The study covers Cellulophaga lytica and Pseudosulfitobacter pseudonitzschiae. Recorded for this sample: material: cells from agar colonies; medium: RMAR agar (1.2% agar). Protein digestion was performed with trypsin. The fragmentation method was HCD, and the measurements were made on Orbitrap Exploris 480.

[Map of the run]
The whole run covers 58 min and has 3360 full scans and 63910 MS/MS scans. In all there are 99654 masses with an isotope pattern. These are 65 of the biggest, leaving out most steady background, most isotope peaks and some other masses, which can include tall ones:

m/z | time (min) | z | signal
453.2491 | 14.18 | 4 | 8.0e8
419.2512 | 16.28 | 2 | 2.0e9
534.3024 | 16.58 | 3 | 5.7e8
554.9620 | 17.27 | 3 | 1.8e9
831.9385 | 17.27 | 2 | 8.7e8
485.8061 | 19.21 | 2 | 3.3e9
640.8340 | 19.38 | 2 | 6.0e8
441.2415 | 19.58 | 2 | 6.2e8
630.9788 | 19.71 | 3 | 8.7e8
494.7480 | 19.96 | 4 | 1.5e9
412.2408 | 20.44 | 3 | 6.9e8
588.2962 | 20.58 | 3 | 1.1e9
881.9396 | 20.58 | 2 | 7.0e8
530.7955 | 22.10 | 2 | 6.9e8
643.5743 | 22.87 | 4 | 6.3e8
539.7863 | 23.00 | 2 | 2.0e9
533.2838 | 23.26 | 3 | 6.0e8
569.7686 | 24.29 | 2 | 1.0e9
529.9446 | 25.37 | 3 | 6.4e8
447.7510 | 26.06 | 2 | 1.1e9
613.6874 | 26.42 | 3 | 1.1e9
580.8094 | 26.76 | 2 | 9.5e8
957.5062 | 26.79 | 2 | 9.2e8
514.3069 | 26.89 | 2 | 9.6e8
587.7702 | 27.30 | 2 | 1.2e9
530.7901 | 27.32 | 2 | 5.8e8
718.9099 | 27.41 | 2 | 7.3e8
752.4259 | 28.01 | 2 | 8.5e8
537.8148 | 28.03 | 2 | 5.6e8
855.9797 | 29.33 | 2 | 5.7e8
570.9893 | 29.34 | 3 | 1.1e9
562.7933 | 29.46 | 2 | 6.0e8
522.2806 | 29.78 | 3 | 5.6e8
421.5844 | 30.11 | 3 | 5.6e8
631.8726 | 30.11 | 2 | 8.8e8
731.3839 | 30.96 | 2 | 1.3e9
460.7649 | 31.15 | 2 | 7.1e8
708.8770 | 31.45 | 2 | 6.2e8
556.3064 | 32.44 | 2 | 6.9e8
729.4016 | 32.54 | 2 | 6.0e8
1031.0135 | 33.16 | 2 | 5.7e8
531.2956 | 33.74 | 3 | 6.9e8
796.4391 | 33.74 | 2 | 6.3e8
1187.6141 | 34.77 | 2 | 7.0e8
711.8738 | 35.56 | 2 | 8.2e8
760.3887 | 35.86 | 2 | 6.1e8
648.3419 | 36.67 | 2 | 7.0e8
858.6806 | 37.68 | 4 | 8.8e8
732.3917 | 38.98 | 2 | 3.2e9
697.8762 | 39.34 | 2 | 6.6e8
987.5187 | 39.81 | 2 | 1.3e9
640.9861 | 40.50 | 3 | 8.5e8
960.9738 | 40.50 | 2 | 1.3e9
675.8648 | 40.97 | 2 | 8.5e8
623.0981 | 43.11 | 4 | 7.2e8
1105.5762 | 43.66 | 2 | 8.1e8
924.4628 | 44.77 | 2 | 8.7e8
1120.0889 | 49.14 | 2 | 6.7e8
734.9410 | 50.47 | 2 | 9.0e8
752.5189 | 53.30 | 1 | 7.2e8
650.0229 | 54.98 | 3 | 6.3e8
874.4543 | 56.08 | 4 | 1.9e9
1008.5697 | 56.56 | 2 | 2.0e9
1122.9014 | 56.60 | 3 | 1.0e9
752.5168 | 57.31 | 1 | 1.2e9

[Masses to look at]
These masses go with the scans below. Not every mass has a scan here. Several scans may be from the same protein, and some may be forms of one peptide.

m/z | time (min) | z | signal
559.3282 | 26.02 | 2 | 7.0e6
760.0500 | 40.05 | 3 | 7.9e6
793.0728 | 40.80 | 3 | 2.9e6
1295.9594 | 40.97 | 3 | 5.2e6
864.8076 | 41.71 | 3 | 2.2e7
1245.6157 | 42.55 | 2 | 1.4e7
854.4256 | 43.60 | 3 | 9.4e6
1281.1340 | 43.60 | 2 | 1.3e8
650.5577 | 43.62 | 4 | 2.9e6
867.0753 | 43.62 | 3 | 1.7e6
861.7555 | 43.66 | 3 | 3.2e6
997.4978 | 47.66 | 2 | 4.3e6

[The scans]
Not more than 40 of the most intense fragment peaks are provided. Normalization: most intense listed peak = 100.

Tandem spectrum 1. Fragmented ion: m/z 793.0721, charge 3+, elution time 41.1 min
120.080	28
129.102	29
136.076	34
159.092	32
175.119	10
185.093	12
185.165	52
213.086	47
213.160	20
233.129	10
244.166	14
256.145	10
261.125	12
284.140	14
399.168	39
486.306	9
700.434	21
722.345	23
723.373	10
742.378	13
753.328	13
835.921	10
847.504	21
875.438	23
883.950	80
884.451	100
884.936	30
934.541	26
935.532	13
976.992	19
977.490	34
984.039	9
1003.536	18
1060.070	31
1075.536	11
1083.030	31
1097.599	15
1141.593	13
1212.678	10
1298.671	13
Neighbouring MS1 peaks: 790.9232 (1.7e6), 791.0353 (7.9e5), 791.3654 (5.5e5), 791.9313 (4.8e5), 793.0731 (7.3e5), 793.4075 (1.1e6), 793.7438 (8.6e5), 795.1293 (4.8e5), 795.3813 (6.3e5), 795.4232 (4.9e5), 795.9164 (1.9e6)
Ions assigned:
- y2+ +PK, 244.166
- y4+ +NK, 486.306
- y6+ +TI, 700.434
- y7+ +F, 847.504
- y8+ +S, 934.541
- y9+ +Y, 1097.599
- y11+ +SN, 1298.671
- y13++ +AN, 742.378
- y15++ +PW, 883.950
- y16++ +W, 976.992
- y18++ +PD, 1083.030
- b2+ +VL, 213.160
- y1-H2O+, 129.102
- y15-NH3++, 875.438
- a2+, 185.165
- internal PD-CO, 185.093
- internal PD, 213.086
- internal WP-CO, 256.145
- internal WP, 284.140
- internal PDW, 399.168
- Imm-F, 120.080
- Imm-Y, 136.076
- Imm-W, 159.092
- y15++ isotope, 884.451
- y16++ isotope, 977.490
Proposed sequence: VLPDWPWANSNYSFTINKPK
Reliability: confident
Source protein: Peptidase M1 membrane alanine aminopeptidase (Celly_1304, F0RH91)

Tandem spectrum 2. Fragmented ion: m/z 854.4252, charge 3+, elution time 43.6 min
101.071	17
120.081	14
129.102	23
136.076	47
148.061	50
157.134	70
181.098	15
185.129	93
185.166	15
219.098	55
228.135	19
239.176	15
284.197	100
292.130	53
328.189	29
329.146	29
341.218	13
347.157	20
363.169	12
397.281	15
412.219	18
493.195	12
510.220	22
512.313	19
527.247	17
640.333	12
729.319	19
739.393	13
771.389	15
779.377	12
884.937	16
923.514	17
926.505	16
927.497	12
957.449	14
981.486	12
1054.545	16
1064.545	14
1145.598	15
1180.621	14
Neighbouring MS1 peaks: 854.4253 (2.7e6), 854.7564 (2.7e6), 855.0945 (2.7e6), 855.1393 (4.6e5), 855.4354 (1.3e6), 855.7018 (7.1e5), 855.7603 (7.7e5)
Ions assigned:
- y1+ +E, 148.061
- y2+ +A, 219.098
- y3+ +Q, 347.157
- y4+ +Y, 510.220
- b2+ +AI, 185.129
- b3+ +V, 284.197
- b4+ +I, 397.281
- b5+ +D, 512.313
- b9+, 923.514
- y3-H2O+, 329.146
- y4-NH3+, 493.195
- a2+, 157.134
- internal NL, 228.135
- internal YQ, 292.130
- internal VID, 328.189
- internal YQA, 363.169
- internal PSNL, 412.219
- Imm-Q, 101.071
- Imm-Y, 136.076
Proposed sequence: AIVIDPSNLMADINKENNVYQAE
Reliability: probable
Source protein: Peptidase M1 membrane alanine aminopeptidase (Celly_1304, F0RH91)

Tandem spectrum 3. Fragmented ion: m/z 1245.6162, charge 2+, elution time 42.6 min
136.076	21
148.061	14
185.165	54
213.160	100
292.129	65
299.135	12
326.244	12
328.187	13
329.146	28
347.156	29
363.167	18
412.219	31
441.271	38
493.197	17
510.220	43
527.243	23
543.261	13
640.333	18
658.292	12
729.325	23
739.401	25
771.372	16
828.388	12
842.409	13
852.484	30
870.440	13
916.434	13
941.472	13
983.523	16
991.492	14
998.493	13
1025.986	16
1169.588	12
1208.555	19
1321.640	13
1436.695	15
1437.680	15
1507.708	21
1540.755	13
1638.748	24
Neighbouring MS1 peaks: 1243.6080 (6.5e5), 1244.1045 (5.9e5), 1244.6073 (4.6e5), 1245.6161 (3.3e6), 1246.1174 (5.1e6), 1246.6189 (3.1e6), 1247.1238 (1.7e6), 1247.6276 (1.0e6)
Against scan 2, this peptide measures about 71.04 Da lighter. Recurring here: scan 2's y1+, y3+ and y4+. Shifted by that mass: that scan's b3+ to 213.160 (b2+ here), b4+ to 326.244 (b3+ here), b5+ to 441.271 (b4+ here), b9+ to 852.484 (b8+ here).
Ions assigned:
- y1+ +E, 148.061
- y3+ +QA, 347.156
- y4+ +Y, 510.220
- y10+, 1208.555
- y11+ +I, 1321.640
- y13+ +AD, 1507.708
- y14+ +M, 1638.748
- b2+ +IV, 213.160
- b3+ +I, 326.244
- b4+ +D, 441.271
- b7+ +PSN, 739.401
- b8+ +L, 852.484
- b9+ +M, 983.523
- b11+ +AD, 1169.588
- b17++, 941.472
- y3-H2O+, 329.146
- y4-NH3+, 493.197
- a2+, 185.165
- internal YQ, 292.129
- internal PSN, 299.135
- internal VID, 328.187
- internal YQA, 363.167
- internal PSNL, 412.219
- internal PSNLM, 543.261
- Imm-Y, 136.076
Proposed sequence: IVIDPSNLMADINKENNVYQAE
Reliability: confident
Source protein: Peptidase M1 membrane alanine aminopeptidase (Celly_1304, F0RH91)

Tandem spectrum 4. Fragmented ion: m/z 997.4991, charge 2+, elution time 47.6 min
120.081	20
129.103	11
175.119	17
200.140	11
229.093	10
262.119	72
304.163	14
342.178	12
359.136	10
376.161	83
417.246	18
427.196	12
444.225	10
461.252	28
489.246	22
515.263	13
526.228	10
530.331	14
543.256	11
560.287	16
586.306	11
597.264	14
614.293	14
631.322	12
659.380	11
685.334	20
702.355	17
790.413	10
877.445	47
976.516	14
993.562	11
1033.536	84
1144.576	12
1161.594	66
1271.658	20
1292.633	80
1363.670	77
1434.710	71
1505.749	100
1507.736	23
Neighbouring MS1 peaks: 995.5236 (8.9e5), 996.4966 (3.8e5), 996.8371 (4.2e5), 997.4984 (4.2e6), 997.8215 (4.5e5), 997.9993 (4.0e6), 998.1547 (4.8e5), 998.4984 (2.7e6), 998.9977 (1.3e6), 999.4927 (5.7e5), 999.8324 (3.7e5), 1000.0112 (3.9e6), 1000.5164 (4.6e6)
Ions assigned: -
Proposed sequence: none found

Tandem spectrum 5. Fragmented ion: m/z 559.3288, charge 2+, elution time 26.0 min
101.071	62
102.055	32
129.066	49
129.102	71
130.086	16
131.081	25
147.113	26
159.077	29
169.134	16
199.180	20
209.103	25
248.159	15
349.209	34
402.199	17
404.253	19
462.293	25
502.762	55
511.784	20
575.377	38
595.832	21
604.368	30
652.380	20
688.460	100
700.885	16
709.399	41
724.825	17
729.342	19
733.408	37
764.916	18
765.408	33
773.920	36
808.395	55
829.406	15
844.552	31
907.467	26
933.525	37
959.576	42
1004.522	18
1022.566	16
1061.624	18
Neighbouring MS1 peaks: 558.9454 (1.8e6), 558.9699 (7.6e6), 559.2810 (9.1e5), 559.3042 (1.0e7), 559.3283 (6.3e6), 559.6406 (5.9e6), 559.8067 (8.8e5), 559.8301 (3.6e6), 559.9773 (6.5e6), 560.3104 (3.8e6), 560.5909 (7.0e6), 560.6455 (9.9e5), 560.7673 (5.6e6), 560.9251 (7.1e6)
Ions assigned: -
Proposed sequence: no reliable match

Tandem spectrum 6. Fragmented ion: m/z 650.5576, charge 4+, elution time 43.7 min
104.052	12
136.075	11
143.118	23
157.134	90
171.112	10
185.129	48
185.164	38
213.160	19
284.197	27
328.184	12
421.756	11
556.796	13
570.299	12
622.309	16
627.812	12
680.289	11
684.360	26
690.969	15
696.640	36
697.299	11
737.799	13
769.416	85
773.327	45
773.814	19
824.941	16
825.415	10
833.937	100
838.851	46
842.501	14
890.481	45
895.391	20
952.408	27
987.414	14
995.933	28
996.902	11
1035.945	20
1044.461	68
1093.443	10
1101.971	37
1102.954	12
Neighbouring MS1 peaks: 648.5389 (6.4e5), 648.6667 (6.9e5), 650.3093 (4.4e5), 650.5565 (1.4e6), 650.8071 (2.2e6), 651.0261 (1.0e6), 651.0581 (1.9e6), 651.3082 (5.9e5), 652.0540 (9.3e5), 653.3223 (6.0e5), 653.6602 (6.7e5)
Ions assigned:
- y11++, 680.289
- y13++ +AD, 773.327
- y14++ +M, 838.851
- y15++ +L, 895.391
- y16++ +N, 952.408
- y17++ +S, 995.933
- y18++ +P, 1044.461
- y19++ +D, 1101.971
- b2+ +AI, 185.129
- b3+ +V, 284.197
- y17-NH3++, 987.414
- y18-NH3++, 1035.945
- y19-NH3++, 1093.443
- a2+, 157.134
- internal IV-CO, 185.164
- internal IV, 213.160
- Imm-M, 104.052
- Imm-Y, 136.075
Proposed sequence: AIVIDPSNLMADINKENNVYQAE + a calcium ion in place of two protons (+37.947 Da) (site open)
Reliability: probable
Source protein: Peptidase M1 membrane alanine aminopeptidase (Celly_1304, F0RH91)

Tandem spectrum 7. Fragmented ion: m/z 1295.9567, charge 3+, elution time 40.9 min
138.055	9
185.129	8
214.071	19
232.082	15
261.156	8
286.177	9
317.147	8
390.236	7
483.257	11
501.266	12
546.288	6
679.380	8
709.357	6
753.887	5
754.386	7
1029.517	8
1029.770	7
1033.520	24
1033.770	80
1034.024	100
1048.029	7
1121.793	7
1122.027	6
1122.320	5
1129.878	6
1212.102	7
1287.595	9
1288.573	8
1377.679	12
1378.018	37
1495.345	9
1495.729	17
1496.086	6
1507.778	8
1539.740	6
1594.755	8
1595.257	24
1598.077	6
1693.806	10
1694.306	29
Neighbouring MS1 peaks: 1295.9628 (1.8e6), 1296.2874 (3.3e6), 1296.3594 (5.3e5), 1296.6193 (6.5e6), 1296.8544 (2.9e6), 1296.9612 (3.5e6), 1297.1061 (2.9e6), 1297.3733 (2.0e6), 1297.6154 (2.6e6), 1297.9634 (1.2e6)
Ions assigned: -
Proposed sequence: unknown

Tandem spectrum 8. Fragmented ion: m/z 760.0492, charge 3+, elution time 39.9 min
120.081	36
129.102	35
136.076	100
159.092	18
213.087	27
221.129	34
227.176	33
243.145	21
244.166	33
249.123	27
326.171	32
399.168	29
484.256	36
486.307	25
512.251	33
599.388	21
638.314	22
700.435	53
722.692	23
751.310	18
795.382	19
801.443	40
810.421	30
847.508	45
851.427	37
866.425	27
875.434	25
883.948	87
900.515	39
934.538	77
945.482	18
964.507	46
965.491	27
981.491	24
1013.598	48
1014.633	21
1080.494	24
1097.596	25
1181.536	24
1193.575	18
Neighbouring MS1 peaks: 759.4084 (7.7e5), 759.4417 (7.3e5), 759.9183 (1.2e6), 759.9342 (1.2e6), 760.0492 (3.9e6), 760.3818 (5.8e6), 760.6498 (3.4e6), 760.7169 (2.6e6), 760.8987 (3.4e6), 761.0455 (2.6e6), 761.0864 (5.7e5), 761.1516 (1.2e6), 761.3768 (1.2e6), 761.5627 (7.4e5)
Compared with scan 1, this peptide measures about 99.07 Da lighter. Shared peaks include scan 1's y2+, y4+, y6+, y7+, y8+, y9+ and y15++.
Ions assigned:
- y2+ +PK, 244.166
- y4+ +NK, 486.307
- y5+ +I, 599.388
- y6+ +T, 700.435
- y7+ +F, 847.508
- y8+ +S, 934.538
- y9+ +Y, 1097.596
- y15++, 883.948
- b3+ +LPD, 326.171
- b4+ +W, 512.251
- b6+ +PW, 795.382
- b7+ +A, 866.425
- b10+ +NSN, 1181.536
- y1-H2O+, 129.102
- y15-NH3++, 875.434
- a4+, 484.256
- internal PD, 213.087
- internal FT-CO, 221.129
- internal NK, 243.145
- internal FT, 249.123
- internal PDW, 399.168
- Imm-F, 120.081
- Imm-Y, 136.076
- Imm-W, 159.092
Proposed sequence: LPDWPWANSNYSFTINKPK
Reliability: confident
Source protein: Peptidase M1 membrane alanine aminopeptidase (Celly_1304, F0RH91)

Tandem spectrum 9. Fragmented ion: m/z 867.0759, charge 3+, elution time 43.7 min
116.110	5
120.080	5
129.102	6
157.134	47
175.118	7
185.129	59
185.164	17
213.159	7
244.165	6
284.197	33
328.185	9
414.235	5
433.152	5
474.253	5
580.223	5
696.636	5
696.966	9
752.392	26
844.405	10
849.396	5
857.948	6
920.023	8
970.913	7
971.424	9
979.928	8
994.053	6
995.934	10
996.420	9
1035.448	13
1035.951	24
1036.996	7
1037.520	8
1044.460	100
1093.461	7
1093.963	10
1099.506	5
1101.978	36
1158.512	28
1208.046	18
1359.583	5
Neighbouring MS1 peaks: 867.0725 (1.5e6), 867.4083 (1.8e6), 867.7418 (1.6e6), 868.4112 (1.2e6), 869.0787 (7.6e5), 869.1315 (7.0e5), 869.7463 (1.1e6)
Ions assigned:
- y11+, 1359.583
- y17++, 995.934
- y18++ +P, 1044.460
- y19++ +D, 1101.978
- y20++ +I, 1158.512
- y21++ +V, 1208.046
- b2+ +AI, 185.129
- b3+ +V, 284.197
- y18-H2O++, 1035.448
- y18-NH3++, 1035.951
- y19-NH3++, 1093.461
- b10-NH3+, 1037.520
- a2+, 157.134
- internal IV-CO, 185.164
- internal IV, 213.159
- internal VID, 328.185
- y19-NH3++ isotope, 1093.963
Proposed sequence: AIVIDPSNLMADINKENNVYQAE with a calcium ion in place of two protons (+37.947 Da) (unlocalised)
Reliability: possible
Source protein: Peptidase M1 membrane alanine aminopeptidase (Celly_1304, F0RH91), if the peptide is right

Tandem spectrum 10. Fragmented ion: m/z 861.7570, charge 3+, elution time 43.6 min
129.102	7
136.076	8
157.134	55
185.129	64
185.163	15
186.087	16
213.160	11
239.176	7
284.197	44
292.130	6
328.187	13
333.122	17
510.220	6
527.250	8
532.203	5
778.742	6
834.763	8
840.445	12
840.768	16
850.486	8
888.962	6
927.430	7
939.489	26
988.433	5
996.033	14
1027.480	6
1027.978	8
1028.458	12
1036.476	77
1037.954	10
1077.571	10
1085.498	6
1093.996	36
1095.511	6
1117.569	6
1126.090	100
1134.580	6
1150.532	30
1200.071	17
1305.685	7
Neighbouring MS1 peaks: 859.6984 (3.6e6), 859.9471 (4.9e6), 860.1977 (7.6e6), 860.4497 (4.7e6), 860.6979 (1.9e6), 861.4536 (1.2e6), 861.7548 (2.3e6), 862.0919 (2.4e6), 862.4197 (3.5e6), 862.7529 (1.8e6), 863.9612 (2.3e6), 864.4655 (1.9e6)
Ions assigned:
- y4+, 510.220
- y18++, 1036.476
- y19++ +D, 1093.996
- y20++ +I, 1150.532
- y21++ +V, 1200.071
- b2+ +AI, 185.129
- b3+ +V, 284.197
- y18-H2O++, 1027.480
- y18-NH3++, 1027.978
- a2+, 157.134
- internal IV, 213.160
- internal YQ, 292.130
- internal VID, 328.187
- Imm-Y, 136.076
Proposed sequence: AIVIDPSNLMADINKENNVYQAE plus a sodium ion in place of a proton (+21.982 Da), site not determined
Reliability: possible
Source protein: Peptidase M1 membrane alanine aminopeptidase (Celly_1304, F0RH91), if the peptide is right

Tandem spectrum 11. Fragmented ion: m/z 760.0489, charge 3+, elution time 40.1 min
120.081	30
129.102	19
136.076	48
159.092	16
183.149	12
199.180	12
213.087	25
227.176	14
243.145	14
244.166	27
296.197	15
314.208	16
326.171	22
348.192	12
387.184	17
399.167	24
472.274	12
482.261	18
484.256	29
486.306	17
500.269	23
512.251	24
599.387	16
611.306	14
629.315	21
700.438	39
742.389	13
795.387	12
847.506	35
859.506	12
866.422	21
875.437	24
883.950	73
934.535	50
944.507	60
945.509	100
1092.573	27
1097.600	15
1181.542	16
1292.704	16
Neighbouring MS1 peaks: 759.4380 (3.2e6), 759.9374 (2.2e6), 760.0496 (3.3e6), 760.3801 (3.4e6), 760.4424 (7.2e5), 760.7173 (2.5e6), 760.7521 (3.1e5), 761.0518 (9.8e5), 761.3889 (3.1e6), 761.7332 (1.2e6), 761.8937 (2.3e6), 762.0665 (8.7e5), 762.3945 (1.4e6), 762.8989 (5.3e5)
The same precursor as scan 8 and at about the same time. The peaks in common include scan 8's y2+, y4+, y5+, y6+, y7+, y8+, y9+ and y15++.
Ions assigned:
- y2+ +PK, 244.166
- y4+ +NK, 486.306
- y5+ +I, 599.387
- y6+ +T, 700.438
- y7+ +F, 847.506
- y8+ +S, 934.535
- y9+ +Y, 1097.600
- y13++, 742.389
- y15++ +PW, 883.950
- b3+ +LPD, 326.171
- b4+ +W, 512.251
- b6+ +PW, 795.387
- b7+ +A, 866.422
- b10+ +NSN, 1181.542
- y1-H2O+, 129.102
- y15-NH3++, 875.437
- a2+, 183.149
- a4+, 484.256
- internal PD, 213.087
- internal NK, 243.145
- internal PDW, 399.167
- Imm-F, 120.081
- Imm-Y, 136.076
- Imm-W, 159.092
Proposed sequence: LPDWPWANSNYSFTINKPK
Reliability: confident
Source protein: Peptidase M1 membrane alanine aminopeptidase (Celly_1304, F0RH91)

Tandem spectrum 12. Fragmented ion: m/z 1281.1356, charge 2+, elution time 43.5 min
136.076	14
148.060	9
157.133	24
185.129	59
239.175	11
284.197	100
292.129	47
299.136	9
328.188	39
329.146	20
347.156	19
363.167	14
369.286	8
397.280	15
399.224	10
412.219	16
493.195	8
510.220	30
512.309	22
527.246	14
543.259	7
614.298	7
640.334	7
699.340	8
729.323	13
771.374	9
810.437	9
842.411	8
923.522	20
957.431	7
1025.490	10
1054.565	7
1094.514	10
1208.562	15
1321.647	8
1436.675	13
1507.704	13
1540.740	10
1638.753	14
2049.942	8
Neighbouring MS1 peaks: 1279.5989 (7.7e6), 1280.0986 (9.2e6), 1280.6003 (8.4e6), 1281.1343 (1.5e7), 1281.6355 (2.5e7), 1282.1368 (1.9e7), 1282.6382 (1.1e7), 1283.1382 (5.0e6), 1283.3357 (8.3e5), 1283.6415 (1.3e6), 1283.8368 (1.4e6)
The same neutral mass as scan 2, at another charge and at about the same time. Shared peaks include that scan's b2+, b3+, b4+, b5+, b9+, y1+, y3+ and y4+.
Ions assigned:
- y1+ +E, 148.060
- y3+ +QA, 347.156
- y4+ +Y, 510.220
- y9+, 1094.514
- y10+ +N, 1208.562
- y11+ +I, 1321.647
- y12+ +D, 1436.675
- y13+ +A, 1507.704
- y14+ +M, 1638.753
- y18+, 2049.942
- y18++, 1025.490
- b2+ +AI, 185.129
- b3+ +V, 284.197
- b4+ +I, 397.280
- b5+ +D, 512.309
- b8+ +PSN, 810.437
- b9+ +L, 923.522
- b10+ +M, 1054.565
- y3-H2O+, 329.146
- y4-NH3+, 493.195
- a2+, 157.133
- a4+, 369.286
- internal YQ, 292.129
- internal PSN, 299.136
- internal VID, 328.188
- internal YQA, 363.167
- internal PSNL, 412.219
- internal PSNLM, 543.259
- internal PSNLMA, 614.298
- Imm-Y, 136.076
Proposed sequence: AIVIDPSNLMADINKENNVYQAE
Reliability: confident
Source protein: Peptidase M1 membrane alanine aminopeptidase (Celly_1304, F0RH91)

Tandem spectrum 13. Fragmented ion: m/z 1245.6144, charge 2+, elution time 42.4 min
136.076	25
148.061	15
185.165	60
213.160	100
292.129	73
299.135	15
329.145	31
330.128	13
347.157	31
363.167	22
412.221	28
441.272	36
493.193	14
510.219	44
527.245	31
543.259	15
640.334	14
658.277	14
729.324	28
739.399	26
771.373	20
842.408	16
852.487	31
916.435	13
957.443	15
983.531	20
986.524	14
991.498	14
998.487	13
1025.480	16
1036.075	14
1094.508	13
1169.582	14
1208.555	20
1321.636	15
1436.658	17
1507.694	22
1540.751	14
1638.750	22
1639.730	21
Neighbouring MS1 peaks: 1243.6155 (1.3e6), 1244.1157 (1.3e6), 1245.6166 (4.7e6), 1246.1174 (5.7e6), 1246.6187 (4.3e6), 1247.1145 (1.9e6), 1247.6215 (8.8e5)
The same precursor as scan 3 and at about the same time. Shared peaks include that scan's b11+, y1+, y3+, y4+, y10+, y11+, y13+ and y14+.
Ions assigned:
- y1+ +E, 148.061
- y3+ +QA, 347.157
- y4+ +Y, 510.219
- y9+, 1094.508
- y10+ +N, 1208.555
- y11+ +I, 1321.636
- y12+ +D, 1436.658
- y13+ +A, 1507.694
- y14+ +M, 1638.750
- y18++, 1025.480
- b2+ +IV, 213.160
- b4+ +ID, 441.272
- b7+ +PSN, 739.399
- b8+ +L, 852.487
- b9+ +M, 983.531
- b11+ +AD, 1169.582
- y3-H2O+, 329.145
- y3-NH3+, 330.128
- y4-NH3+, 493.193
- a2+, 185.165
- internal YQ, 292.129
- internal PSN, 299.135
- internal YQA, 363.167
- internal PSNL, 412.221
- internal PSNLM, 543.259
- Imm-Y, 136.076
Proposed sequence: IVIDPSNLMADINKENNVYQAE
Reliability: confident
Source protein: Peptidase M1 membrane alanine aminopeptidase (Celly_1304, F0RH91)

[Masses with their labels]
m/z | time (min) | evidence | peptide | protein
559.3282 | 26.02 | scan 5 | unknown | -
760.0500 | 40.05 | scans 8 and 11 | LPDWPWANSNYSFTINKPK | Peptidase M1 membrane alanine aminopeptidase (F0RH91)
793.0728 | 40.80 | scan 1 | VLPDWPWANSNYSFTINKPK | Peptidase M1 membrane alanine aminopeptidase (F0RH91)
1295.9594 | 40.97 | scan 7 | unknown | -
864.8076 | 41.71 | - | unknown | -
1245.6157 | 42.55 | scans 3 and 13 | IVIDPSNLMADINKENNVYQAE | Peptidase M1 membrane alanine aminopeptidase (F0RH91)
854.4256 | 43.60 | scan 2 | AIVIDPSNLMADINKENNVYQAE | Peptidase M1 membrane alanine aminopeptidase (F0RH91)
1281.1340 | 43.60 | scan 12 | AIVIDPSNLMADINKENNVYQAE | Peptidase M1 membrane alanine aminopeptidase (F0RH91)
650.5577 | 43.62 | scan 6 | AIVIDPSNLMADINKENNVYQAE with a calcium ion in place of two protons (+37.947 Da) (unlocalised) | Peptidase M1 membrane alanine aminopeptidase (F0RH91)
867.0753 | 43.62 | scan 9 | AIVIDPSNLMADINKENNVYQAE + a calcium ion in place of two protons (+37.947 Da) (site open) (only a guess) | Peptidase M1 membrane alanine aminopeptidase (F0RH91), if the peptide is right
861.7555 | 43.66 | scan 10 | AIVIDPSNLMADINKENNVYQAE plus a sodium ion in place of a proton (+21.982 Da), site not determined (only a guess) | Peptidase M1 membrane alanine aminopeptidase (F0RH91), if the peptide is right
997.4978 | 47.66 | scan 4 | unknown | -

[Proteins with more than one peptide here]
- Scans 1, 2, 3, 6, 8, 11, 12 and 13: 4 peptides of Peptidase M1 membrane alanine aminopeptidase (Celly_1304, F0RH91). These scans cover residues 573-592 and 597-619 of its 619 residues. Scans 9 and 10 may belong here too.